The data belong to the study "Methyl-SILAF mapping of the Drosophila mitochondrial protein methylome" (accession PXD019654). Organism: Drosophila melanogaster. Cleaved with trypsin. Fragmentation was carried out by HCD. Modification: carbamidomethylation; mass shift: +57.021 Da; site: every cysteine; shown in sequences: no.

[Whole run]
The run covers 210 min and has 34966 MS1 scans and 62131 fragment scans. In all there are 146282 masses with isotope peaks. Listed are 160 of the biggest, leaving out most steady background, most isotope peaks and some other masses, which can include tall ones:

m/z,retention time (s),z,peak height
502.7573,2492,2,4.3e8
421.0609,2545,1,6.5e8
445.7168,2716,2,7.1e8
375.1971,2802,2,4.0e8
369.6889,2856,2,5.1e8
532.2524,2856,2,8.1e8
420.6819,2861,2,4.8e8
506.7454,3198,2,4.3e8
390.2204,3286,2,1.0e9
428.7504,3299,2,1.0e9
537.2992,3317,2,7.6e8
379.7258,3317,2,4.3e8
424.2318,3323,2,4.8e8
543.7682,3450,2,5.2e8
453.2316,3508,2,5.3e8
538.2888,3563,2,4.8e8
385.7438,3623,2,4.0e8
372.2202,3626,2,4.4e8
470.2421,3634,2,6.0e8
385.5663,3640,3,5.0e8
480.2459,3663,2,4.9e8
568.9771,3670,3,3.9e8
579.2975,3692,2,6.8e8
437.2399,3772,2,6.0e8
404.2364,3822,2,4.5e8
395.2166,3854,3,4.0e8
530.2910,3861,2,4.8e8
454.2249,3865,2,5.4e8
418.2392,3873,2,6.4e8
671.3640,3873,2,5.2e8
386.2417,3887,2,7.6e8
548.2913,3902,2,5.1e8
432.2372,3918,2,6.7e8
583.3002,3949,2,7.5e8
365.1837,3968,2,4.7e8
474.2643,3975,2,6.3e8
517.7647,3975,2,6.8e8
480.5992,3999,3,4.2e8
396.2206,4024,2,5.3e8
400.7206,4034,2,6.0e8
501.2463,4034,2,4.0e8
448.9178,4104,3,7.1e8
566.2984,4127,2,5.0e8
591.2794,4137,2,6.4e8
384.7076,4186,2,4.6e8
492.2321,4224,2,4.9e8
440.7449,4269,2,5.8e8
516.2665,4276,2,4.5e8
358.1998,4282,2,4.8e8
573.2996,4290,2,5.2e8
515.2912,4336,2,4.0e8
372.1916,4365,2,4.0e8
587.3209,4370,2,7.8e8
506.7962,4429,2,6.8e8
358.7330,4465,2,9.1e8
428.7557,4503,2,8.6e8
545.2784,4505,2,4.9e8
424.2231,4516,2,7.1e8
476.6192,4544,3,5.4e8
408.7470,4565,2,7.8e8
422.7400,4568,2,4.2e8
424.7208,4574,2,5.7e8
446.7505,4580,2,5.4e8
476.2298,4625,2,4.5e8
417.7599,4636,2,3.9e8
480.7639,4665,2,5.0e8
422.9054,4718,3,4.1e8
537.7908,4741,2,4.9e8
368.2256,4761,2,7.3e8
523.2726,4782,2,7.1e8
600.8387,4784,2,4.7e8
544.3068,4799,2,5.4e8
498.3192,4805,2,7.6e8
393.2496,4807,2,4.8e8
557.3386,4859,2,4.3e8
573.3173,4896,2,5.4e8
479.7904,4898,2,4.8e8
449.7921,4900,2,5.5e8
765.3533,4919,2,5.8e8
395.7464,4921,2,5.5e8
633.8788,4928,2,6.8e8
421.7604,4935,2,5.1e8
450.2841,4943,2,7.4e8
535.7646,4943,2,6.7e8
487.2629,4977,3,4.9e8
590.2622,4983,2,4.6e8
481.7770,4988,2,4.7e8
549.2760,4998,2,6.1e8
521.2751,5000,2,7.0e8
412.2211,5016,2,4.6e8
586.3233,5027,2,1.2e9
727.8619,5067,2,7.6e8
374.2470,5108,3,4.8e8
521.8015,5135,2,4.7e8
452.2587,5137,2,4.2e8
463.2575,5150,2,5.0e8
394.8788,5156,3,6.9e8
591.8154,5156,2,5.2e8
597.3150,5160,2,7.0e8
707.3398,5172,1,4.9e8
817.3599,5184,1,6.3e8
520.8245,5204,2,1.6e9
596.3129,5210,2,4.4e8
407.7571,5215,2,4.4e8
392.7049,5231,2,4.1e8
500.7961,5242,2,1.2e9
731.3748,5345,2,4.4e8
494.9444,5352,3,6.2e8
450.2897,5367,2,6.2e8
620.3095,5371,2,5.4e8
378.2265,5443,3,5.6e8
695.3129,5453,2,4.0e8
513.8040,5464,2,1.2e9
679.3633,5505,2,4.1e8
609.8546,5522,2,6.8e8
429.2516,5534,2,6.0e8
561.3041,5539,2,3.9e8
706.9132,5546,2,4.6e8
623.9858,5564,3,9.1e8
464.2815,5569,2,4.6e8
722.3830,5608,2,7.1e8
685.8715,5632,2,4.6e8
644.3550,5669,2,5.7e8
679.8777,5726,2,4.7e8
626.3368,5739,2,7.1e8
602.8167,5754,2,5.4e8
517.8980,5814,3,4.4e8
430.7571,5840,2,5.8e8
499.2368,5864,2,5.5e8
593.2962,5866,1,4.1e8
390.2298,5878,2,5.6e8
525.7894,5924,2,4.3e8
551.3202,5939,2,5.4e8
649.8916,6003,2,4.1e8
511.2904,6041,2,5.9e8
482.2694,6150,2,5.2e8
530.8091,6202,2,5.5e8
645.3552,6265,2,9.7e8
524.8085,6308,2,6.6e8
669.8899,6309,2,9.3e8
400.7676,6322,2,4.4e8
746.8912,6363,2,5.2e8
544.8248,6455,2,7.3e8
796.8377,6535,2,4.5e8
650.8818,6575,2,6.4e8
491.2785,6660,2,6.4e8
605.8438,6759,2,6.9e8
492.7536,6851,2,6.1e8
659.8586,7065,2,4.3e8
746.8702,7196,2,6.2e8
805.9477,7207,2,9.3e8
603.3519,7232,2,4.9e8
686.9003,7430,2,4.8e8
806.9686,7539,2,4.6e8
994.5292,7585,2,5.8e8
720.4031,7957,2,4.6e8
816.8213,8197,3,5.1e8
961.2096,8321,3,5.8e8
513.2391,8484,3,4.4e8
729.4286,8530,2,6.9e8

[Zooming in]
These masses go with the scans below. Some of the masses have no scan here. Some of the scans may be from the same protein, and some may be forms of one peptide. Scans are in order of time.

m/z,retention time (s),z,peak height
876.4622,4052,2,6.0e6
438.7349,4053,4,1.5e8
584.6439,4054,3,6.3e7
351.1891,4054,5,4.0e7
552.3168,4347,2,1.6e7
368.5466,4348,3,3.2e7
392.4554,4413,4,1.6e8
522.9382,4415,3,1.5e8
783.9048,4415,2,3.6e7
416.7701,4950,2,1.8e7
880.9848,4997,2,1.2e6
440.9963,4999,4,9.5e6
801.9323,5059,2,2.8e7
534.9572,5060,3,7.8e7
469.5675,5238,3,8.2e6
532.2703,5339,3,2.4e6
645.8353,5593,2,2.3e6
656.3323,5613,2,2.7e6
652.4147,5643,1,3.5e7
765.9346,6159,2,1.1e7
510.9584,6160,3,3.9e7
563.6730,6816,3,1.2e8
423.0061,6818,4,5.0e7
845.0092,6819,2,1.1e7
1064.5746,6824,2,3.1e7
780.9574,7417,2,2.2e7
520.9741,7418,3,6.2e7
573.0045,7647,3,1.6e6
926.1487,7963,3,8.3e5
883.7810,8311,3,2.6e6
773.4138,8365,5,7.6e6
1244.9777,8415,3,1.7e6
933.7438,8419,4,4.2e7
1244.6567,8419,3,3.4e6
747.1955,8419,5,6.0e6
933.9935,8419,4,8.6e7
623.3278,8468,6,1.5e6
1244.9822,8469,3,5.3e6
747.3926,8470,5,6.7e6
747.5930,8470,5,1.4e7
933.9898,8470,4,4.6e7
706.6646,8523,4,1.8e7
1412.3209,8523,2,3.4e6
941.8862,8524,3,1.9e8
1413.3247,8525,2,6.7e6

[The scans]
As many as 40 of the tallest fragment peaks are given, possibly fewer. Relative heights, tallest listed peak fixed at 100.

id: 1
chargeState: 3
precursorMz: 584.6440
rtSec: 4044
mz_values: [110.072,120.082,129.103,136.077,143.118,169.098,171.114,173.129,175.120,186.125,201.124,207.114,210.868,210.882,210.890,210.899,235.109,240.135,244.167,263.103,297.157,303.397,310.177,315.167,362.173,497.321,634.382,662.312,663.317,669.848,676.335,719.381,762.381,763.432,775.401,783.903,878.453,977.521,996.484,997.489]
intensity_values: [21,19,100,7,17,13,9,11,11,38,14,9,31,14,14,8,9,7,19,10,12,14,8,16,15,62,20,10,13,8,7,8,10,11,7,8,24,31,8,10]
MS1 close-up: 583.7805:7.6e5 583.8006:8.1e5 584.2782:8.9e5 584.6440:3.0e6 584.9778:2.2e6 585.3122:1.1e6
Proposed sequence: GKEVDFVVDEHPRPK 99%
Identified fragments: y(1)-H2O 129.10 | y(4) 497.32 | b(2) 186.13 | y(8) 977.52 | y(7) 878.45 | immonium H 110.07 | y(5) 634.38 | immonium F 120.08 | y(2) 244.17 | b(3) 315.17 | int. VDF 362.17 | b(2)-NH3 169.10 | b(3)-H2O 297.16 | int. DF 263.10 | int. DF-CO 235.11 | y(12)++ 719.38 | y(13)++ 783.90 | y(11)++ 669.85 | b(7) 775.40 | b(6) 676.34

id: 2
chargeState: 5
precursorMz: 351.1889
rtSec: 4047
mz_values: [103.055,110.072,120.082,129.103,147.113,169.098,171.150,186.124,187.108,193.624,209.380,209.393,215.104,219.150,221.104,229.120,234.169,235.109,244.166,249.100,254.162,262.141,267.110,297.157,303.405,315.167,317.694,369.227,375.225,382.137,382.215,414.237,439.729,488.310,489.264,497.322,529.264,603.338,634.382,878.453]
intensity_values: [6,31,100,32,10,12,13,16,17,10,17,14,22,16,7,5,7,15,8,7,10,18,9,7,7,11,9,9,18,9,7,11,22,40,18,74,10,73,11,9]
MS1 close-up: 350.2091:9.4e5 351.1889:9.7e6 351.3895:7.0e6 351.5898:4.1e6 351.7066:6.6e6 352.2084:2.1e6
The same neutral mass as scan 1, at another charge and at about the same time. Shared peaks include that scan's b(2), b(3), y(2), y(4), y(5) and y(7).
Proposed sequence: GKEVDFVVDEHPRPK 99%
Identified fragments: immonium F 120.08 | y(4) 497.32 | y(1)-H2O 129.10 | immonium H 110.07 | y(7)++ 439.73 | int. VD 215.10 | y(8)++ 489.26 | int. VD-CO 187.11 | b(2) 186.12 | b(2)-NH3 169.10 | b(4) 414.24 | y(5) 634.38 | b(3) 315.17 | b(5) 529.26 | y(1) 147.11 | int. PR 254.16 | int. DEH 382.14 | y(5)++ 317.69 | int. EH 267.11 | y(7) 878.45 | y(2) 244.17 | y(6)++ 382.22 | b(3)-H2O 297.16 | int. EH-H2O 249.10 | int. EV 229.12

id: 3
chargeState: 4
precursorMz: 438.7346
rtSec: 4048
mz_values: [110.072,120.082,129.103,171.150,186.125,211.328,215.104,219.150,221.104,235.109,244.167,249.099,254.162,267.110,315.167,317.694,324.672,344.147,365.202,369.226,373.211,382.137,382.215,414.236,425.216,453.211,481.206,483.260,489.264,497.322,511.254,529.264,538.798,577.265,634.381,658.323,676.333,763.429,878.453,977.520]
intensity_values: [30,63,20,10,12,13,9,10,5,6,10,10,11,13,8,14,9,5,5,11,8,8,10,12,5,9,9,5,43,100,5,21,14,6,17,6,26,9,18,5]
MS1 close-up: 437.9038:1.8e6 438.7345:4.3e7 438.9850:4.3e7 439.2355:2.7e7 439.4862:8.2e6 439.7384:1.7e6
The same neutral mass as scan 1, at another charge and at about the same time. Recurring here: that scan's b(2), b(3), b(6), y(2), y(4), y(5), y(7) and y(8).
Proposed sequence: GKEVDFVVDEHPRPK 99%
Identified fragments: y(4) 497.32 | immonium F 120.08 | y(8)++ 489.26 | immonium H 110.07 | b(6) 676.33 | b(5) 529.26 | y(1)-H2O 129.10 | y(7) 878.45 | y(5) 634.38 | y(9)++ 538.80 | y(5)++ 317.69 | int. EH 267.11 | b(2) 186.13 | b(4) 414.24 | int. PR 254.16 | y(2) 244.17 | y(6)++ 382.22 | int. EH-H2O 249.10 | int. VDEH 481.21 | y(6) 763.43 | int. VD 215.10 | int. DEH 382.14 | y(6)-H2O++ 373.21 | b(3) 315.17 | b(6)-H2O 658.32 | y(8) 977.52 | b(5)-H2O 511.25 | int. EVD 344.15

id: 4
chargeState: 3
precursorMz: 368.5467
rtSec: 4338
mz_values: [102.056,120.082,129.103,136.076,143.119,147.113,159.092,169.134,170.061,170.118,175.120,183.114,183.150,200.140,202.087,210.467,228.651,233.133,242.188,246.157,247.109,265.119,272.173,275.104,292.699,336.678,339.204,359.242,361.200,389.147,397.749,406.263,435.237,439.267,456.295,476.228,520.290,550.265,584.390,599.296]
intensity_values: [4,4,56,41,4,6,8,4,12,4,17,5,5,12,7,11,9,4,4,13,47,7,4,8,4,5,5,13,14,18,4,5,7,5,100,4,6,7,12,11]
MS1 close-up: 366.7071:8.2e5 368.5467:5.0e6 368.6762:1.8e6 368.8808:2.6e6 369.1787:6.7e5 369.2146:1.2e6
Proposed sequence: EYNLKPLAR 99%
Identified fragments: y(4) 456.30 | immonium Y 136.08 | b(3)-H2O 389.15 | y(1) 175.12 | y(3) 359.24 | y(2) 246.16 | y(5) 584.39 | y(4)++ 228.65 | b(2)-H2O 275.10 | a(2) 265.12 | y(7)++ 406.26 | y(4)-NH3 439.27 | a(1) 102.06 | int. LK 242.19 | y(5)++ 292.70 | y(7)-NH3++ 397.75

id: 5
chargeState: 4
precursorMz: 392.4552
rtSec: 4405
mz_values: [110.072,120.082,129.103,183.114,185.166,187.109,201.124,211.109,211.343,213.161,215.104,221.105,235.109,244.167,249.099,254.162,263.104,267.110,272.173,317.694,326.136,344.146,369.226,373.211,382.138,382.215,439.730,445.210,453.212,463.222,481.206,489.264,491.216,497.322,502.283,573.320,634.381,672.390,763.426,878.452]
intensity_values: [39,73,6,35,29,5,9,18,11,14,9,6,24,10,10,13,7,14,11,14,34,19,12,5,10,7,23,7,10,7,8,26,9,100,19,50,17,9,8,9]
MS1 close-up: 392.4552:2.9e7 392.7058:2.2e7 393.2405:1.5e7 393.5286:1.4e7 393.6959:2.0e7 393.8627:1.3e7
Against scan 2, the neutral mass is about 185.12 Da lighter. Recurring here: scan 2's y(2), y(4), y(5), y(5)++, y(6)++, y(7), y(7)++ and y(8)++. Moved by the same mass: scan 2's b(5) to 344.15 (b(3) here).
Proposed sequence: EVDFVVDEHPRPK 99%
Identified fragments: y(4) 497.32 | immonium F 120.08 | immonium H 110.07 | b(3)-H2O 326.14 | y(8)++ 489.26 | int. DF-CO 235.11 | y(7)++ 439.73 | b(3) 344.15 | b(2)-H2O 211.11 | y(5) 634.38 | int. EH 267.11 | y(5)++ 317.69 | int. PR 254.16 | int. DEH 382.14 | int. EH-H2O 249.10 | y(2) 244.17 | b(4) 491.22 | y(7) 878.45 | a(2) 201.12 | int. VD 215.10 | int. VDEH 481.21 | y(6) 763.43 | y(6)++ 382.22 | int. DF 263.10 | a(4) 463.22 | y(1)-H2O 129.10 | y(6)-H2O++ 373.21 | int. VD-CO 187.11

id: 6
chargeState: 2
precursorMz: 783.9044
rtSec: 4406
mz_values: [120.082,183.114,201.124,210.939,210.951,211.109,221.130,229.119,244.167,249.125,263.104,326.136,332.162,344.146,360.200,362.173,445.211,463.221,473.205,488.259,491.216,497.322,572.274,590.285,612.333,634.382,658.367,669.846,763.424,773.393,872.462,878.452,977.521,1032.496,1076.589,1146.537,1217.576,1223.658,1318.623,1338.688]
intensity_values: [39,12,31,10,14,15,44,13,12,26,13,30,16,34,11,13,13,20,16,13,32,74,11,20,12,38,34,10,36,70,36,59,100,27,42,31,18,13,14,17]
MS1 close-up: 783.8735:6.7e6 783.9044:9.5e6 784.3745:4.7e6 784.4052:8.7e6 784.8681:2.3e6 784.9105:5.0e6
The same neutral mass as scan 5, in a different charge state and at about the same time. Recurring here: that scan's b(3), b(4), y(2), y(4), y(5), y(6) and y(7).
Proposed sequence: EVDFVVDEHPRPK 99%
Identified fragments: y(8) 977.52 | y(4) 497.32 | y(7) 878.45 | y(9) 1076.59 | immonium F 120.08 | y(5) 634.38 | y(6) 763.42 | b(3) 344.15 | b(4) 491.22 | a(2) 201.12 | b(3)-H2O 326.14 | a(4) 463.22 | b(5) 590.29 | y(11) 1338.69 | b(4)-H2O 473.21 | b(2)-H2O 211.11 | int. VDF 362.17 | y(10) 1223.66 | b(2) 229.12 | int. DF 263.10 | y(10)++ 612.33 | y(2) 244.17 | b(5)-H2O 572.27 | y(11)++ 669.85

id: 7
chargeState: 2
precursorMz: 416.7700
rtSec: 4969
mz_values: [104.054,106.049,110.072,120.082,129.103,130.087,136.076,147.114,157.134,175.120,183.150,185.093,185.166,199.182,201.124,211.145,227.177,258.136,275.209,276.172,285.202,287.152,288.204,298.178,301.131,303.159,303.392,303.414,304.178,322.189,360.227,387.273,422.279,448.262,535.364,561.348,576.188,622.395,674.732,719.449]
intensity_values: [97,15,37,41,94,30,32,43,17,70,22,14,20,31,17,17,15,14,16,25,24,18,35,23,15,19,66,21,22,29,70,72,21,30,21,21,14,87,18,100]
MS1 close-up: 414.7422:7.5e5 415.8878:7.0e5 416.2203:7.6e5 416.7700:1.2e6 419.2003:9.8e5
Proposed sequence: LPSLFKK 99%
Identified fragments: y(6) 719.45 | y(1)-H2O 129.10 | y(5) 622.40 | y(6)++ 360.23 | y(1) 147.11 | immonium F 120.08 | y(1)-NH3 130.09 | b(3) 298.18 | a(2) 183.15 | y(4) 535.36 | y(3) 422.28 | b(2) 211.15 | y(2) 275.21

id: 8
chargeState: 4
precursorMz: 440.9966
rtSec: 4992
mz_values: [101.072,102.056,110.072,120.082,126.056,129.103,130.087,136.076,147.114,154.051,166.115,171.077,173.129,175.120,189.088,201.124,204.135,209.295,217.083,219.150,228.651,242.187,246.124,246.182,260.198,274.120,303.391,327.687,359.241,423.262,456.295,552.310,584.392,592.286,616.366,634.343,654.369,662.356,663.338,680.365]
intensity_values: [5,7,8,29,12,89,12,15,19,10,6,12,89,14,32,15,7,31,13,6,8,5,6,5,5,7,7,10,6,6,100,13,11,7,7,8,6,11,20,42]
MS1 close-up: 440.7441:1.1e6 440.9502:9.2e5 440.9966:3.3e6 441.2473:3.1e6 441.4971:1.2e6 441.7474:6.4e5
Relative to scan 4, the neutral mass is about 657.34 Da heavier. Shared peaks include that scan's y(1), y(3), y(4), y(4)++ and y(5).
Proposed sequence: SEEALKEYNLKPLAR 99%
Identified fragments: y(4) 456.30 | a(2) 189.09 | immonium Y 136.08 | y(1) 175.12 | b(2) 217.08 | y(5) 584.39 | y(4)++ 228.65 | y(10)++ 616.37 | immonium E 102.06 | y(3) 359.24

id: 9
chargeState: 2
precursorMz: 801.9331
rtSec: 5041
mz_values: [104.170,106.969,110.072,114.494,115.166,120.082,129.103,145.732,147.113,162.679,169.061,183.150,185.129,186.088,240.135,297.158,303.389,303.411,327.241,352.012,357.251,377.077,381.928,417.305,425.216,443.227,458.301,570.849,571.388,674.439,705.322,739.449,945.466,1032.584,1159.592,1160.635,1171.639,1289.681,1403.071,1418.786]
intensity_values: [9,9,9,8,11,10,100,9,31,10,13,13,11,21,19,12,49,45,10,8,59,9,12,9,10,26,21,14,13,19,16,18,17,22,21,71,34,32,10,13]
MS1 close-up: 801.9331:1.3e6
Proposed sequence: GQKEGAFNAEITPIK 99%
Identified fragments: y(1)-H2O 129.10 | y(11) 1160.64 | y(3) 357.25 | y(12) 1289.68 | y(1) 147.11 | b(4) 443.23 | y(9) 1032.58 | y(4) 458.30 | b(2) 186.09 | y(5) 571.39 | b(2)-NH3 169.06 | b(3)-NH3 297.16 | immonium F 120.08 | b(4)-H2O 425.22

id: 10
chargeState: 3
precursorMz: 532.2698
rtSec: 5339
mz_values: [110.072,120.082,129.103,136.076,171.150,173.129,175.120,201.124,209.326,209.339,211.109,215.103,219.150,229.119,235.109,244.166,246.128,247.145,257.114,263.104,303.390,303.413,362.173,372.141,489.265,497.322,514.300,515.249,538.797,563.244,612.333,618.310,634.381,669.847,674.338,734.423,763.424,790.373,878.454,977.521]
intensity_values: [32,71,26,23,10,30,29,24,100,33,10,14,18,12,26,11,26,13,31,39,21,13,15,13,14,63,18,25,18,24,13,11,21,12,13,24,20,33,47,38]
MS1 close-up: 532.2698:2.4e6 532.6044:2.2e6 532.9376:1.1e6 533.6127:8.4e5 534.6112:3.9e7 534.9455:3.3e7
Compared with scan 6, this peptide measures about 27.99 Da heavier. Recurring here: that scan's y(2), y(4), y(5), y(6), y(7), y(8), y(10)++ and y(11)++. Shifted by that mass: scan 6's b(2) to 257.11, b(3) to 372.14.
Proposed sequence: [+27.9949]-EVDFVVDEHPRPK 85%
Identified fragments: immonium F 120.08 | y(4) 497.32 | y(7) 878.45 | int. DF 263.10 | y(8) 977.52 | immonium H 110.07 | b(2) 257.11 | int. DF-CO 235.11 | y(1)-H2O 129.10 | y(5) 634.38 | y(6) 763.42 | int. FV-CO 219.15 | y(9)++ 538.80 | int. VDF 362.17 | int. VD 215.10 | y(8)++ 489.27 | y(10)++ 612.33 | b(3) 372.14 | int. FV 247.15 | a(2) 229.12 | y(11)++ 669.85 | y(2) 244.17

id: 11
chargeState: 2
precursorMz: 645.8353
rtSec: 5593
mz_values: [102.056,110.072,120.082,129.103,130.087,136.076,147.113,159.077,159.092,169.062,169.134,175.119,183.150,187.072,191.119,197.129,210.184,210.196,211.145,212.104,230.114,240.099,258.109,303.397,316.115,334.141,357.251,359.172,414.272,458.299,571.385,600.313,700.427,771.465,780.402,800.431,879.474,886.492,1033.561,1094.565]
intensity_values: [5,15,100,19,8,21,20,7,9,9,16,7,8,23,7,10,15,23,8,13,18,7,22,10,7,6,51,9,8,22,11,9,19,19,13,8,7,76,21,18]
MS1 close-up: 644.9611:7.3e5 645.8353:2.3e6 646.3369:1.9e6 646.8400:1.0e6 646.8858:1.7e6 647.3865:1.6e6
Compared with scan 9, this peptide measures about 312.20 Da lighter. Recurring here: that scan's y(1), y(3), y(4) and y(5).
Proposed sequence: EGAFN[+0.9840]AEITPIK 99%
Identified fragments: immonium F 120.08 | y(8) 886.49 | y(3) 357.25 | b(2) 187.07 | b(3) 258.11 | y(4) 458.30 | y(9) 1033.56 | y(1) 147.11 | y(1)-H2O 129.10 | y(6) 700.43 | y(7) 771.47 | a(3) 230.11 | y(5) 571.39 | b(2)-H2O 169.06 | int. PI 211.15 | y(1)-NH3 130.09 | int. PI-CO 183.15 | b(3)-H2O 240.10 | int. N[+0.9840]AE 316.12 | a(2) 159.08 | int. AFN[+0.9840] 334.14 | a(1) 102.06

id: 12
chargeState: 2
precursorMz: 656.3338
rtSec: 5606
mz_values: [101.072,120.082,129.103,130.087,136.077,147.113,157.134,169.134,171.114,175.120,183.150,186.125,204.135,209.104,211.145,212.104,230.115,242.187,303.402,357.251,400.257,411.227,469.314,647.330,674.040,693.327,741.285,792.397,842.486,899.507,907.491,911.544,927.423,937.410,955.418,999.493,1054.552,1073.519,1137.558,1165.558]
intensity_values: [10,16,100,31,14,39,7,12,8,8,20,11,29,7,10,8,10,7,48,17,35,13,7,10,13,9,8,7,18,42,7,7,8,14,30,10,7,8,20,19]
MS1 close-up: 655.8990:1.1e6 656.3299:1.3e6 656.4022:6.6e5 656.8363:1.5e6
Proposed sequence: EGAFNAEITPIK + a sodium ion in place of a proton (+21.982 Da) (site open) 40%
Identified fragments: y(1)-H2O 129.10 | y(1) 147.11 | y(1)-NH3 130.09 | b(9) 955.42 | a(11) 1137.56 | b(11) 1165.56 | y(3) 357.25 | immonium F 120.08 | b(9)-H2O 937.41 | a(3) 230.12 | parent-H2O++ 647.33 | a(9) 927.42 | b(7) 741.29 | y(2)-H2O 242.19 | y(8) 907.49 | y(9) 1054.55

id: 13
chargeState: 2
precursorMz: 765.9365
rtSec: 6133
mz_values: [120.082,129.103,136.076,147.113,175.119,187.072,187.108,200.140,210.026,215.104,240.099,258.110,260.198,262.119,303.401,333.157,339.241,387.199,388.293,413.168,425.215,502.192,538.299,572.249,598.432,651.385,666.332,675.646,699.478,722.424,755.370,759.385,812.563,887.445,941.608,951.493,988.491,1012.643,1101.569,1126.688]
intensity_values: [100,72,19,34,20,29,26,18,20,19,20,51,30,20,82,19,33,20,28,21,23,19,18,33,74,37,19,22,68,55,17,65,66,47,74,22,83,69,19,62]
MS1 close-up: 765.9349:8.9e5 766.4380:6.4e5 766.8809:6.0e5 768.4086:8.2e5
Against scan 11, this peptide measures about 240.20 Da heavier. Shared peaks include that scan's b(2), b(3) and y(1). Shifted by that mass: that scan's y(8) to 1126.69 (y(10) here).
Proposed sequence: EGAFNAEITPIKLK 99%
Identified fragments: immonium F 120.08 | y(5) 598.43 | y(8) 941.61 | y(1)-H2O 129.10 | y(9) 1012.64 | y(6) 699.48 | y(7) 812.56 | y(10) 1126.69 | b(3) 258.11 | y(1) 147.11 | b(6)-H2O 572.25 | int. PIK 339.24 | y(2) 260.20 | b(2) 187.07 | y(3) 388.29 | int. FN 262.12 | b(3)-H2O 240.10 | b(5)-NH3 502.19 | int. AFN 333.16

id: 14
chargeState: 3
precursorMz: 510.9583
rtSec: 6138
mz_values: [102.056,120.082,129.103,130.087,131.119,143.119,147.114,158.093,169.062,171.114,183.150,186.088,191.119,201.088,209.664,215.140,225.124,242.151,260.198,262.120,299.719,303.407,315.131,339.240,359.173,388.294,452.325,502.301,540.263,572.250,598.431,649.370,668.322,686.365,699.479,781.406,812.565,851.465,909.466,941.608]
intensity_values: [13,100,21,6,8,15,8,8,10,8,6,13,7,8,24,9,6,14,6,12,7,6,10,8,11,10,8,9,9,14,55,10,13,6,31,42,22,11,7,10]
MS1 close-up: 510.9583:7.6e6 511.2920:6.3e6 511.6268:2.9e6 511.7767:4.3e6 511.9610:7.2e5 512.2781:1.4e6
Same neutral mass as scan 13, in a different charge state and at about the same time. Recurring here: that scan's y(1), y(2), y(3), y(5), y(6), y(7) and y(8).
Proposed sequence: EGAFNAEITPIKLK 99%
Identified fragments: immonium F 120.08 | y(5) 598.43 | y(6) 699.48 | y(7) 812.57 | y(1)-H2O 129.10 | b(6)-H2O 572.25 | int. NA 186.09 | a(1) 102.06 | int. FN 262.12 | int. NAE 315.13 | y(8) 941.61 | b(2)-H2O 169.06 | y(3) 388.29 | int. IT 215.14 | y(1) 147.11 | int. AE 201.09 | int. NA-CO 158.09 | int. PIK 339.24 | int. PIKL 452.33 | y(5)++ 299.72 | y(1)-NH3 130.09 | y(2) 260.20

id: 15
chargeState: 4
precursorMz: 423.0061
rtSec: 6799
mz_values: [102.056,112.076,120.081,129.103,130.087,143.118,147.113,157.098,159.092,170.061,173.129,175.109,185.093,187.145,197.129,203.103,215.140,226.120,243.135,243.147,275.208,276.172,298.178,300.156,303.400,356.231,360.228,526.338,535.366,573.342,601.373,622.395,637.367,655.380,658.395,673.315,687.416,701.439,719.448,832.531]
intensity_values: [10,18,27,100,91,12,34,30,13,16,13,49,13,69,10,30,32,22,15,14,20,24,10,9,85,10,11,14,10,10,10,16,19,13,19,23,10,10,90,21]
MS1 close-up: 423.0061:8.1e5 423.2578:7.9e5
Compared with scan 7, this peptide measures about 856.47 Da heavier. Shared peaks include scan 7's y(1), y(2), y(4), y(5), y(6) and y(6)++.
Proposed sequence: TTIEGLNKLPSLFKK 99%
Identified fragments: y(1)-H2O 129.10 | y(1)-NH3 130.09 | y(6) 719.45 | int. TI-CO 187.15 | a(2) 175.11 | y(1) 147.11 | int. TI 215.14 | b(2) 203.10 | immonium F 120.08 | int. FK 276.17 | y(7) 832.53 | y(2) 275.21 | y(5) 622.40 | int. IE 243.14 | int. NK 243.15 | b(2)-H2O 185.09 | y(6)++ 360.23 | y(6)-H2O 701.44 | b(3)-H2O 298.18 | y(12)++ 687.42 | int. LNK 356.23 | int. PSLFK 573.34 | y(4) 535.37 | int. TI-H2O 197.13 | immonium E 102.06 | int. IEG 300.16

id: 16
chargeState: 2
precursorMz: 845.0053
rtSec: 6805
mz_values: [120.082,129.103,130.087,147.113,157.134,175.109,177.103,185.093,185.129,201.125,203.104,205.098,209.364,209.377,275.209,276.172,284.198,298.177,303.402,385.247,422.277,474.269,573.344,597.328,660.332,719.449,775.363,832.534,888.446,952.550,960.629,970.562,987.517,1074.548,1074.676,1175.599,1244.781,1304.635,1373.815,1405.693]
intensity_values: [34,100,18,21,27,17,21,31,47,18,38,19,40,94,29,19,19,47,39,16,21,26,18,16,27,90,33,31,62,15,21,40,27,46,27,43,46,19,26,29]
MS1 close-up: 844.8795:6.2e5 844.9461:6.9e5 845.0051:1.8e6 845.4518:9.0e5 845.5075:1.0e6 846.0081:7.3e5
Same neutral mass as scan 15, in a different charge state and at about the same time. The peaks in common include scan 15's b(2), y(1), y(2), y(6) and y(7).
Proposed sequence: TTIEGLNKLPSLFKK 99%
Identified fragments: y(1)-H2O 129.10 | y(6) 719.45 | b(3)-H2O 298.18 | y(11) 1244.78 | b(9) 970.56 | b(2) 203.10 | immonium F 120.08 | y(7) 832.53 | b(2)-H2O 185.09 | y(2) 275.21 | y(9) 1074.68 | y(12) 1373.82 | y(3) 422.28 | y(8) 960.63 | y(1) 147.11 | int. FK 276.17 | int. SL 201.13 | int. PSLFK 573.34 | y(1)-NH3 130.09 | a(2) 175.11 | b(6)-H2O 597.33 | b(9)-H2O 952.55

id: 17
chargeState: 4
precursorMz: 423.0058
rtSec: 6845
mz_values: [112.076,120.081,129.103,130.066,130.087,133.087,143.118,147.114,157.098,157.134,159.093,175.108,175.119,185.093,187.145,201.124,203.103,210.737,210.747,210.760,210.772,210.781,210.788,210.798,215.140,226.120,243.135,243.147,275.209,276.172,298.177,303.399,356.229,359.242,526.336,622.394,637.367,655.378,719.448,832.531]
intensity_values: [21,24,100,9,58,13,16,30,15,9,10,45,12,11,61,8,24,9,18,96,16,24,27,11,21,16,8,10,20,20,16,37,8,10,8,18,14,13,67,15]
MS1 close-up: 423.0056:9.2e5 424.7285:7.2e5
The same precursor as scan 15. The peaks in common include that scan's b(2), y(1), y(2), y(5), y(6) and y(7).
Proposed sequence: TTIEGLNKLPSLFKK 90%
Identified fragments: y(1)-H2O 129.10 | y(6) 719.45 | y(1)-NH3 130.09 | a(2) 175.11 | y(1) 147.11 | immonium F 120.08 | b(2) 203.10 | y(2) 275.21 | y(5) 622.39 | b(3)-H2O 298.18 | y(7) 832.53 | b(2)-H2O 185.09 | int. LNK 356.23

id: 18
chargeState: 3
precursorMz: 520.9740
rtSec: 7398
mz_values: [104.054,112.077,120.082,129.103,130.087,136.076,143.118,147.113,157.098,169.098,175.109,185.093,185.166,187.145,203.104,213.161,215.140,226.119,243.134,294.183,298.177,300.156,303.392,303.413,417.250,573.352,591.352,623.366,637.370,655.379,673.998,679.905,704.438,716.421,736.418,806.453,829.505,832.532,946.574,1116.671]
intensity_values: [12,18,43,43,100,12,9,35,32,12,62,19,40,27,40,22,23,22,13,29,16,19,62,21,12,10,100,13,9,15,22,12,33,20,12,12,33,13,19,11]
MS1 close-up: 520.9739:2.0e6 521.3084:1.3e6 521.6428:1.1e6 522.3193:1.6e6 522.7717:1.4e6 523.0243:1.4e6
Compared with scan 17, this peptide measures about 128.09 Da lighter. The peaks in common include scan 17's b(2) and y(1). Shifted by that mass: scan 17's y(6) to 591.35 (y(5) here), y(7) to 704.44 (y(6) here).
Proposed sequence: TTIEGLNKLPSLFK 99%
Identified fragments: y(5) 591.35 | y(1)-NH3 130.09 | a(2) 175.11 | y(1)-H2O 129.10 | immonium F 120.08 | b(2) 203.10 | y(1) 147.11 | y(6) 704.44 | y(2) 294.18 | int. TI-CO 187.15 | int. TI 215.14 | y(8) 946.57 | int. IEG 300.16 | b(2)-H2O 185.09 | b(3)-H2O 298.18 | int. IE 243.13 | y(7) 832.53 | y(11)++ 623.37 | y(12)++ 679.91

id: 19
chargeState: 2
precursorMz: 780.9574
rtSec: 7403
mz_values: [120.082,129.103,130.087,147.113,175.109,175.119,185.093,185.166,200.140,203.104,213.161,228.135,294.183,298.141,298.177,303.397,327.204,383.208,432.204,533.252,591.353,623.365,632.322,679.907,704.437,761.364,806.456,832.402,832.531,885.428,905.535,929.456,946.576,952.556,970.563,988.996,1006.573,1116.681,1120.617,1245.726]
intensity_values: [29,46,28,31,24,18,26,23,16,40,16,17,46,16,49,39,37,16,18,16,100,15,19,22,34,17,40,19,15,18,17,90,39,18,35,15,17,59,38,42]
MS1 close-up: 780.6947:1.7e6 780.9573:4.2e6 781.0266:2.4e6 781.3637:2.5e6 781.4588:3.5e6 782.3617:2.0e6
Same neutral mass as scan 18, at another charge and at about the same time. Recurring here: that scan's y(1), y(2), y(5), y(6), y(7), y(8), y(11)++ and y(12)++.
Proposed sequence: TTIEGLNKLPSLFK 99%
Identified fragments: y(5) 591.35 | y(10) 1116.68 | b(3)-H2O 298.18 | y(1)-H2O 129.10 | y(2) 294.18 | y(11) 1245.73 | b(2) 203.10 | y(8) 946.58 | b(9) 970.56 | y(6) 704.44 | y(1) 147.11 | immonium F 120.08 | y(1)-NH3 130.09 | b(2)-H2O 185.09 | a(2) 175.11 | y(12)++ 679.91 | b(9)-H2O 952.56 | int. LN 228.14 | int. LN-CO 200.14 | y(7) 832.53 | y(11)++ 623.37

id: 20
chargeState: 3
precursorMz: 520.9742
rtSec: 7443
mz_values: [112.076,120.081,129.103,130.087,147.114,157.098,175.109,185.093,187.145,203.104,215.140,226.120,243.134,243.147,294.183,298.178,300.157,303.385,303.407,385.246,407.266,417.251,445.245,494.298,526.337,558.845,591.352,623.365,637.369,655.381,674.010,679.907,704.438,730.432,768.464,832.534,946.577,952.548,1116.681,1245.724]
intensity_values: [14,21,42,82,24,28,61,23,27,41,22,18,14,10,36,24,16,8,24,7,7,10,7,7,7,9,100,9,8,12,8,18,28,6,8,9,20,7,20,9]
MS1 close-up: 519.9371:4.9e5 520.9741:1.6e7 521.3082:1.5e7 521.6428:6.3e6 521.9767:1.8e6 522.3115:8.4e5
The same neutral mass as scan 19, in a different charge state. The peaks in common include scan 19's y(5), y(6), y(7), y(8), y(10), y(11), y(11)++ and y(12)++.
Proposed sequence: TTIEGLNKLPSLFK 99%
Identified fragments: y(5) 591.35 | y(1)-NH3 130.09 | a(2) 175.11 | y(1)-H2O 129.10 | b(2) 203.10 | y(2) 294.18 | y(6) 704.44 | int. TI-CO 187.15 | y(1) 147.11 | b(3)-H2O 298.18 | b(2)-H2O 185.09 | int. TI 215.14 | immonium F 120.08 | y(8) 946.58 | y(10) 1116.68 | y(12)++ 679.91 | int. IEG 300.16 | int. IE 243.13 | int. NK 243.15 | y(11)++ 623.37 | y(7) 832.53 | y(10)++ 558.85 | y(11) 1245.72 | y(4) 494.30 | b(9)-H2O 952.55 | int. PSLF 445.25 | y(3) 407.27 | y(13)++ 730.43

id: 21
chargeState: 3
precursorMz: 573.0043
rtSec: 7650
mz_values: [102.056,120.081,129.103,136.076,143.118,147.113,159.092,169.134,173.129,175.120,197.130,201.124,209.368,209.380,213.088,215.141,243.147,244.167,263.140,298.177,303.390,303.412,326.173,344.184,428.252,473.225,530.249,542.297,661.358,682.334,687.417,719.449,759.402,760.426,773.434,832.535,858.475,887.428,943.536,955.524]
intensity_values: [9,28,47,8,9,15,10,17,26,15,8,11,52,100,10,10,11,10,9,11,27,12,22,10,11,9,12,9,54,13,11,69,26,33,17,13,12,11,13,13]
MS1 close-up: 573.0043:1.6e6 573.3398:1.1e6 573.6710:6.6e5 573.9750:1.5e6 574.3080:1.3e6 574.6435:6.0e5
Proposed sequence: [+27.9949]-TTIEGLNKLPSLFKK 40%
Identified fragments: y(6) 719.45 | y(1)-H2O 129.10 | immonium F 120.08 | b(3)-H2O 326.17 | y(1) 147.11 | y(7) 832.54 | b(5) 530.25 | y(12)++ 687.42 | int. LPS 298.18 | b(3) 344.18 | b(2)-H2O 213.09 | a(1) 102.06 | b(4) 473.23

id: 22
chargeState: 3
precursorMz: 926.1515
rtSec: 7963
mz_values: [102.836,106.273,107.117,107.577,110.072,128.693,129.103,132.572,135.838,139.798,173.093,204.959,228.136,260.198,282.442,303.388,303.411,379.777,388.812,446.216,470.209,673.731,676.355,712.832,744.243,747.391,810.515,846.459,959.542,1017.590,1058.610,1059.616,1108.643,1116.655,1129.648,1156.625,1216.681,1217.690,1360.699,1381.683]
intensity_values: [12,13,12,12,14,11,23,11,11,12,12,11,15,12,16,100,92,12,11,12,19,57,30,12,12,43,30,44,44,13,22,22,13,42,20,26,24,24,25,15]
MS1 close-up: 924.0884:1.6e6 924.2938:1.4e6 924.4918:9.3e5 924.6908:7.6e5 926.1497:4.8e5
Proposed sequence: KNGVVTAGTASGICDGASAVIVASEEALK with an M+1 precursor 90%
Identified fragments: y(8) 846.46 | y(9) 959.54 | y(7) 747.39 | y(6) 676.36 | b(13) 1156.63 | y(12) iso1 1217.69 | y(12) 1216.68 | y(1)-H2O 129.10 | y(10) iso1 1059.62 | y(10) 1058.61 | y(11) 1129.65 | y(2) 260.20

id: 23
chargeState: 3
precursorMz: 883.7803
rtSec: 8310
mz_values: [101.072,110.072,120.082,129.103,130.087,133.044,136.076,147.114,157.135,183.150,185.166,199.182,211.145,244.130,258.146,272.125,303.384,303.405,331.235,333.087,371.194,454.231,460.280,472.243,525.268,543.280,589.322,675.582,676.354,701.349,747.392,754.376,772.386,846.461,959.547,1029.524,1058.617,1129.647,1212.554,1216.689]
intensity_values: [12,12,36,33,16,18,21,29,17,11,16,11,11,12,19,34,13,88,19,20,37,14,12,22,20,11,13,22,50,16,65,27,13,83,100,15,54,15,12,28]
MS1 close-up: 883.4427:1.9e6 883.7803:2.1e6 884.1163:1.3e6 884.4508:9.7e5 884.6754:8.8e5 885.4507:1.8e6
Proposed sequence: N[+0.9840]GVVTAGTASGICDGASAVIVASEEALK with an M+1 precursor 90%
Identified fragments: y(9) 959.55 | y(8) 846.46 | y(7) 747.39 | y(10) 1058.62 | y(6) 676.35 | b(4) 371.19 | b(3) 272.13 | y(1)-H2O 129.10 | y(1) 147.11 | y(12) 1216.69 | b(9)-H2O 754.38 | b(5) 472.24 | b(6)-H2O 525.27 | int. CDG 333.09 | int. SGI 258.15 | y(3) 331.24 | immonium C(cam) 133.04 | b(8) 701.35 | y(1)-NH3 130.09 | y(11) 1129.65 | b(12) 1029.52 | b(5)-H2O 454.23 | b(9) 772.39 | y(5) 589.32 | a(3) 244.13 | y(4) 460.28 | b(6) 543.28

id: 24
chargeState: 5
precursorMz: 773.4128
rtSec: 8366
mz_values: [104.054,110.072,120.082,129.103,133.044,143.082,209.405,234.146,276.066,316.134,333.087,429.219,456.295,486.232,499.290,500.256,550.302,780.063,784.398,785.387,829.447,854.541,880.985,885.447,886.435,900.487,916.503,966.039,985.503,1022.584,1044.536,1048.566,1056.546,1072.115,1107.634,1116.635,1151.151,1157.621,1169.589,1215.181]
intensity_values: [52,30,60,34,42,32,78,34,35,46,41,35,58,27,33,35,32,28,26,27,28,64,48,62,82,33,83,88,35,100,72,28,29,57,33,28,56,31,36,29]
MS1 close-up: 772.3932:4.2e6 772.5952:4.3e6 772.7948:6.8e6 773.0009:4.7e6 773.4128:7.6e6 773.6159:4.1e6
Proposed sequence: KN[+0.9840]GVVTAGTASGICDGASAVIVASEEALKEYNLKPLAR with an M+2 precursor 90%
Identified fragments: y(18)++ 1022.58 | y(17)++ 966.04 | y(16)++ 916.50 | b(12) 1044.54 | y(4) 456.30 | y(19)++ 1072.12 | y(21)++ 1151.15 | y(15)++ 880.99 | immonium C(cam) 133.04 | int. CDG 333.09 | int. CD 276.07 | y(20)++ 1107.63 | b(5) 499.29 | b(10) 900.49 | b(13) 1157.62 | y(23)++ 1215.18 | b(9) 829.45

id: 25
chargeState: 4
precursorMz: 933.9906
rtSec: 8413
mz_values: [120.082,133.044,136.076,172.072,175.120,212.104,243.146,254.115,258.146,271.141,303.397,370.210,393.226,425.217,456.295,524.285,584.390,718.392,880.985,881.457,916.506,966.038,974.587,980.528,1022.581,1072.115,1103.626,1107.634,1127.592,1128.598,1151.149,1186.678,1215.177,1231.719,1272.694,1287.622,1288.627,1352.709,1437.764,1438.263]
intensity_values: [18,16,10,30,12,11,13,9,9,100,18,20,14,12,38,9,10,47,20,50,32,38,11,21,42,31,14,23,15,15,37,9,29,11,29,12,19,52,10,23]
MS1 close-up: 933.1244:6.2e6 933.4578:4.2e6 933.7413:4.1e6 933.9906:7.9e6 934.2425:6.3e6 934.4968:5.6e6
Proposed sequence: NGVVTAGTASGICDGASAVIVASEEALKEYNLKPLAR with an M+1 precursor 99%
Identified fragments: b(3) 271.14 | y(25)++ 1352.71 | y(18)++ 1022.58 | y(4) 456.30 | y(17)++ 966.04 | y(21)++ 1151.15 | y(16)++ 916.51 | y(19)++ 1072.12 | b(2) 172.07 | y(24)++ 1272.69 | y(23)++ 1215.18 | y(27)++ iso1 1438.26 | y(20)++ 1107.63 | y(15)++ 880.99 | b(4) 370.21 | immonium C(cam) 133.04 | y(9) 1103.63 | a(3) 243.15 | y(1) 175.12 | y(10) 1231.72 | y(8) 974.59 | y(27)++ 1437.76 | immonium Y 136.08 | y(5) 584.39 | y(22)++ 1186.68 | b(3)-NH3 254.12 | b(6)-H2O 524.29 | int. KE 258.15

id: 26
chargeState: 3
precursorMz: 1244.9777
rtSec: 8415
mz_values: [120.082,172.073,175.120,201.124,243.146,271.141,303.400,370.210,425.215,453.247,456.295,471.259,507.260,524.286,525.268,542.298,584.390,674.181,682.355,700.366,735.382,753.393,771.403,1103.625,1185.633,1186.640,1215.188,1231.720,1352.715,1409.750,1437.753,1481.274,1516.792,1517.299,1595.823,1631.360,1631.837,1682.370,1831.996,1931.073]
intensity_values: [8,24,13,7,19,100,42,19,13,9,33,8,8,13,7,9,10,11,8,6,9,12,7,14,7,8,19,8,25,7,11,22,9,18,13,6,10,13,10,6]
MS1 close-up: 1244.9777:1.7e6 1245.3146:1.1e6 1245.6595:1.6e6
Proposed sequence: NGVVTAGTASGICDGASAVIVASEEALKEYNLKPLAR with an M+1 precursor 90%
Identified fragments: b(3) 271.14 | y(4) 456.30 | y(25)++ 1352.72 | b(2) 172.07 | y(28)++ 1481.27 | a(3) 243.15 | b(4) 370.21 | y(23)++ 1215.19 | y(29)++ iso1 1517.30 | y(9) 1103.63 | y(31)++ 1595.82 | b(6)-H2O 524.29 | y(1) 175.12 | b(9)-H2O 753.39 | y(27)++ 1437.75 | y(5) 584.39 | y(16) 1832.00 | b(6) 542.30 | b(5)-H2O 453.25 | y(29)++ 1516.79 | y(10) 1231.72 | b(8)-H2O 682.36 | b(5) 471.26 | b(6)-NH3 525.27 | int. VT 201.12 | b(9) 771.40 | y(17) 1931.07 | y(32)++ 1631.36 | b(8) 700.37

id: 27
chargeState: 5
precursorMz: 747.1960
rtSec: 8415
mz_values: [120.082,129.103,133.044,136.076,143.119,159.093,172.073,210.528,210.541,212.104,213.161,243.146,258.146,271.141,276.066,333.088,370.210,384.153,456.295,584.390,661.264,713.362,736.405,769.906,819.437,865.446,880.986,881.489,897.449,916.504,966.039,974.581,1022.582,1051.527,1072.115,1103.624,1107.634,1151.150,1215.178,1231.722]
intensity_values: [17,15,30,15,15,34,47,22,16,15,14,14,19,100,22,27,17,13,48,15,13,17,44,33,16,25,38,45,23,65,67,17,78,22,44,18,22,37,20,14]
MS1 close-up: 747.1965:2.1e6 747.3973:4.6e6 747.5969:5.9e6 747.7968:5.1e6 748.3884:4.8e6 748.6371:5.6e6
Proposed sequence: NGVVTAGTASGICDGASAVIVASEEALKEYNLKPLAR 90%
Identified fragments: b(3) 271.14 | y(18)++ 1022.58 | y(17)++ 966.04 | y(16)++ 916.50 | y(4) 456.30 | b(2) 172.07 | y(15)++ iso1 881.49 | y(19)++ 1072.12 | y(15)++ 880.99 | y(21)++ 1151.15 | immonium C(cam) 133.04 | int. CDG 333.09 | b(11)-H2O 897.45 | int. CD 276.07 | y(20)++ 1107.63 | y(23)++ 1215.18 | int. KE 258.15 | y(9) 1103.62 | b(4) 370.21 | y(8) 974.58 | immonium Y 136.08 | y(5) 584.39 | y(10) 1231.72 | a(3) 243.15 | int. VI 213.16

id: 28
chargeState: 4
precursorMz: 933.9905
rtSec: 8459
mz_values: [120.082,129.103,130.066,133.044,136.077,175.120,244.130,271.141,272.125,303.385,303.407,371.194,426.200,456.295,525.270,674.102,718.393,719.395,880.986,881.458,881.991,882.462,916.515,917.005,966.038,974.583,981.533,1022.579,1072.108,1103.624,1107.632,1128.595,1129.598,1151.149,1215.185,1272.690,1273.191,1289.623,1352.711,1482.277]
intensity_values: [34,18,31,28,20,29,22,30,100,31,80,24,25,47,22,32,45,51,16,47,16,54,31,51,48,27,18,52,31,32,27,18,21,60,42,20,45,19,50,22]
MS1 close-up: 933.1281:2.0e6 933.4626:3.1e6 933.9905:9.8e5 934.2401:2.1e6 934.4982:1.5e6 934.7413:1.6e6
Relative to scan 27, the neutral mass is about 0.99 Da heavier. Shared peaks include scan 27's y(9), y(15)++, y(17)++, y(18)++, y(19)++, y(20)++, y(21)++ and y(23)++. Shifted by that mass: that scan's b(3) to 272.13, b(4) to 371.19.
Proposed sequence: N[+0.9840]GVVTAGTASGICDGASAVIVASEEALKEYNLKPLAR 85%
Identified fragments: b(3) 272.13 | y(21)++ 1151.15 | y(18)++ 1022.58 | y(25)++ 1352.71 | y(17)++ 966.04 | y(4) 456.30 | y(24)++ iso1 1273.19 | y(23)++ 1215.19 | y(9) 1103.62 | y(19)++ 1072.11 | y(1) 175.12 | immonium C(cam) 133.04 | y(8) 974.58 | y(20)++ 1107.63 | b(4) 371.19 | a(3) 244.13 | b(6)-H2O 525.27 | y(24)++ 1272.69 | immonium Y 136.08 | y(15)++ 880.99

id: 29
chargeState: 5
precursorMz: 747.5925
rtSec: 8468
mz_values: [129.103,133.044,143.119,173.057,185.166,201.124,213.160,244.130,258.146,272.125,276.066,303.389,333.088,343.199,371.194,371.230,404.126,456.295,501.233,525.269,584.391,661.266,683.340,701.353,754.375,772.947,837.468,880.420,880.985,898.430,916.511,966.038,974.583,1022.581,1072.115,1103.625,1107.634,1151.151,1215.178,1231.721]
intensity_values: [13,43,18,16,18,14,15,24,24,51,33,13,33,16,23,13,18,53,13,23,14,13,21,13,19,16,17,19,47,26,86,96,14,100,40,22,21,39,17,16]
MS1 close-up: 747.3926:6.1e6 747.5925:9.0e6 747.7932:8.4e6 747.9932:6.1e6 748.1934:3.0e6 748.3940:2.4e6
Proposed sequence: N[+0.9840]GVVTAGTASGICDGASAVIVASEEALKEYNLKPLAR with an M+1 precursor 90%
Identified fragments: y(18)++ 1022.58 | y(17)++ 966.04 | y(16)++ 916.51 | y(4) 456.30 | b(3) 272.13 | y(15)++ 880.99 | immonium C(cam) 133.04 | y(19)++ 1072.12 | y(21)++ 1151.15 | int. CDG 333.09 | int. CD 276.07 | b(11)-H2O 898.43 | int. KE 258.15 | a(3) 244.13 | b(4) 371.19 | b(6)-H2O 525.27 | y(9) 1103.63 | b(8)-H2O 683.34 | y(20)++ 1107.63 | b(9)-H2O 754.38 | int. CDGA 404.13 | int. VI-CO 185.17 | y(14)++ 837.47 | y(23)++ 1215.18 | a(4) 343.20 | y(13)++ 772.95 | y(10) 1231.72 | b(2) 173.06 | int. VI 213.16 | y(5) 584.39 | y(8) 974.58 | int. VT 201.12 | int. LKE 371.23 | b(8) 701.35

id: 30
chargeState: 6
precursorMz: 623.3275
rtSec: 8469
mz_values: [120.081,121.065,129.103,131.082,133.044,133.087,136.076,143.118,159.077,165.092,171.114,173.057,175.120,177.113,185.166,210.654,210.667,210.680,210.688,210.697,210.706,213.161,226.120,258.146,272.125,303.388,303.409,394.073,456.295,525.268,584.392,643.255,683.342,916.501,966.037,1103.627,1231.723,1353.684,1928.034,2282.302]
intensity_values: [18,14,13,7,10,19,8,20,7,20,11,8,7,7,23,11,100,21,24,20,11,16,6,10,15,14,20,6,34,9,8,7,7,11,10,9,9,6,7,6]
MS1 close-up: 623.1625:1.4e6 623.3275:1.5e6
Proposed sequence: N[+0.9840]GVVTAGTASGICDGASAVIVASEEALKEYNLKPLAR with an M+2 precursor 90%
Identified fragments: y(4) 456.30 | b(3) 272.13 | y(16)++ 916.50 | immonium C(cam) 133.04 | y(17)++ 966.04 | int. SGI 258.15 | y(9) 1103.63 | b(6)-H2O 525.27 | y(10) 1231.72 | immonium Y 136.08 | b(2) 173.06 | y(5) 584.39 | y(1) 175.12 | b(8)-H2O 683.34

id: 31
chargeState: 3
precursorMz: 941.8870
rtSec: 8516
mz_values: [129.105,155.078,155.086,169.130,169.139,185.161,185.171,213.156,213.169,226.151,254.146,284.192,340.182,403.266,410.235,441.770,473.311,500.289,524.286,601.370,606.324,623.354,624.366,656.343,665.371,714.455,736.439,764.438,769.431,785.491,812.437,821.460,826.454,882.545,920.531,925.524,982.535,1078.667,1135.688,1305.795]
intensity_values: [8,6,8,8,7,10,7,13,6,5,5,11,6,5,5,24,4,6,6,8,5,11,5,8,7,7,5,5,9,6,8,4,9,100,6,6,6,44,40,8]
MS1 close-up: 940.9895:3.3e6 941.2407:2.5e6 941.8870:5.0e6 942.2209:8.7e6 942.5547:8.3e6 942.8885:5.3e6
Proposed sequence: LVAFSFVGVKPEIMGIGPVPAIQNVLK 99%
Identified fragments: y(8) 882.55 | y(10) 1078.67 | y(11) 1135.69 | int. PAIQNV 623.35 | y(13) 1305.80 | y(5) 601.37 | b(6) 665.37 | y(6) 714.46 | b(5)-H2O 500.29 | b(9) 920.53 | y(7) 785.49 | int. PAIQN 524.29 | a(7) 736.44 | b(7) 764.44 | b(8) 821.46 | y(4) 473.31

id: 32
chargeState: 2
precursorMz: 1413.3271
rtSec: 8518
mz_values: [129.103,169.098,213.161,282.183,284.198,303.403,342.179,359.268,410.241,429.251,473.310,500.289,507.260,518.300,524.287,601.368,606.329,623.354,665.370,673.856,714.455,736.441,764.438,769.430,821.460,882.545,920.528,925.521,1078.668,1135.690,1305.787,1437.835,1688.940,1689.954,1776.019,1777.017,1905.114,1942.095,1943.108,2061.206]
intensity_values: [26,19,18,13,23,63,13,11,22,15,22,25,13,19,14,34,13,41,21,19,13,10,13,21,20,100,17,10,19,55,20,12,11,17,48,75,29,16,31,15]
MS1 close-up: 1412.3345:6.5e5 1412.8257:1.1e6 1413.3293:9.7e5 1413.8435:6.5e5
Proposed sequence: LVAFSFVGVKPEIMGIGPVPAIQNVLK with an M+2 precursor 99%
Identified fragments: y(8) 882.55 | y(17) iso1 1777.02 | y(11) 1135.69 | y(17) 1776.02 | int. PAIQNV 623.35 | y(5) 601.37 | b(19) iso1 1943.11 | y(1)-H2O 129.10 | b(5)-H2O 500.29 | b(3) 284.20 | int. PAIQ 410.24 | y(4) 473.31 | b(6) 665.37 | b(8) 821.46 | y(13) 1305.79 | int. PA 169.10 | y(10) 1078.67 | b(5) 518.30 | b(2) 213.16 | b(9) 920.53 | b(16) iso1 1689.95 | b(19) 1942.10 | int. PAIQN 524.29 | y(6) 714.46 | int. PAI 282.18 | int. QNV 342.18 | b(7) 764.44 | y(3) 359.27 | b(16) 1688.94 | a(7) 736.44

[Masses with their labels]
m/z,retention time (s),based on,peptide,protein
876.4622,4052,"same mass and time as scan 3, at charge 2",GKEVDFVVDEHPRPK,Acaa
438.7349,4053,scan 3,GKEVDFVVDEHPRPK,Acaa
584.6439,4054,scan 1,GKEVDFVVDEHPRPK,Acaa
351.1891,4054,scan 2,GKEVDFVVDEHPRPK,Acaa
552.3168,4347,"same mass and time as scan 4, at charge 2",EYNLKPLAR,Acaa
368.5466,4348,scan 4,EYNLKPLAR,Acaa
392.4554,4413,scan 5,EVDFVVDEHPRPK,Acaa
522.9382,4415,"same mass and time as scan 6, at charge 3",EVDFVVDEHPRPK,Acaa
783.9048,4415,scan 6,EVDFVVDEHPRPK,Acaa
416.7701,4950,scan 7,LPSLFKK,Acaa
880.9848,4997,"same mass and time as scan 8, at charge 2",SEEALKEYNLKPLAR,Acaa
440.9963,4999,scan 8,SEEALKEYNLKPLAR,Acaa
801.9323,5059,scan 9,GQKEGAFNAEITPIK,Acaa
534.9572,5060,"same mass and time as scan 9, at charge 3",GQKEGAFNAEITPIK,Acaa
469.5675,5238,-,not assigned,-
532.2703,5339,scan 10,[+27.9949]-EVDFVVDEHPRPK,Acaa
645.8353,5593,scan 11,EGAFN[+0.9840]AEITPIK,Acaa
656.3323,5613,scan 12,"EGAFNAEITPIK and a sodium ion in place of a proton (+21.982 Da), position not fixed by the fragments (only a guess)","Acaa, if the peptide is right"
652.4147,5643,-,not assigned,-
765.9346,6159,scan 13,EGAFNAEITPIKLK,Acaa
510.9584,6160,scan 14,EGAFNAEITPIKLK,Acaa
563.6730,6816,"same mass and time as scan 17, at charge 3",TTIEGLNKLPSLFKK,Acaa
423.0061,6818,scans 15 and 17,TTIEGLNKLPSLFKK,Acaa
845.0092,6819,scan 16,TTIEGLNKLPSLFKK,Acaa
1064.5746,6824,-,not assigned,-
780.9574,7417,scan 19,TTIEGLNKLPSLFK,Acaa
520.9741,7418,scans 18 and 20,TTIEGLNKLPSLFK,Acaa
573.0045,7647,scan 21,[+27.9949]-TTIEGLNKLPSLFKK (only a guess),"Acaa, if the peptide is right"
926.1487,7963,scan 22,KNGVVTAGTASGICDGASAVIVASEEALK with an M+1 precursor,Acaa
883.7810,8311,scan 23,N[+0.9840]GVVTAGTASGICDGASAVIVASEEALK with an M+1 precursor,Acaa
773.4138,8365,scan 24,KN[+0.9840]GVVTAGTASGICDGASAVIVASEEALKEYNLKPLAR with an M+2 precursor,Acaa
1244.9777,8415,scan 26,NGVVTAGTASGICDGASAVIVASEEALKEYNLKPLAR with an M+1 precursor,Acaa
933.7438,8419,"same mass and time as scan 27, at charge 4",NGVVTAGTASGICDGASAVIVASEEALKEYNLKPLAR,Acaa
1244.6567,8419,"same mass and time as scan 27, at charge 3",NGVVTAGTASGICDGASAVIVASEEALKEYNLKPLAR,Acaa
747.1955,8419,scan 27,NGVVTAGTASGICDGASAVIVASEEALKEYNLKPLAR,Acaa
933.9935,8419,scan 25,NGVVTAGTASGICDGASAVIVASEEALKEYNLKPLAR with an M+1 precursor,Acaa
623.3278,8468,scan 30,N[+0.9840]GVVTAGTASGICDGASAVIVASEEALKEYNLKPLAR with an M+2 precursor,Acaa
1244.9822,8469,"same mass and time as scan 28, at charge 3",N[+0.9840]GVVTAGTASGICDGASAVIVASEEALKEYNLKPLAR,Acaa
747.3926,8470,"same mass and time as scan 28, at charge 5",N[+0.9840]GVVTAGTASGICDGASAVIVASEEALKEYNLKPLAR,Acaa
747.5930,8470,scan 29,N[+0.9840]GVVTAGTASGICDGASAVIVASEEALKEYNLKPLAR with an M+1 precursor,Acaa
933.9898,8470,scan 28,N[+0.9840]GVVTAGTASGICDGASAVIVASEEALKEYNLKPLAR,Acaa
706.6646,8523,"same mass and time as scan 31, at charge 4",LVAFSFVGVKPEIMGIGPVPAIQNVLK,Acaa
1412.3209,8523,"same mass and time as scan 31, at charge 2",LVAFSFVGVKPEIMGIGPVPAIQNVLK,Acaa
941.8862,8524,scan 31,LVAFSFVGVKPEIMGIGPVPAIQNVLK,Acaa
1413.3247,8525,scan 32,LVAFSFVGVKPEIMGIGPVPAIQNVLK with an M+2 precursor,Acaa

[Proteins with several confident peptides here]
- Scans 1, 2, 3, 4, 5, 6, 7, 8, 9, 10, 11, 13, 14, 15, 16, 17, 18, 19, 20, 22, 23, 24, 25, 26, 27, 28, 29, 30, 31 and 32: 15 peptides of HL08109p (Acaa, Q9VL70). These scans cover residues 195-211 and 214-307 of its 398 residues. Scans 12 and 21 may belong here too.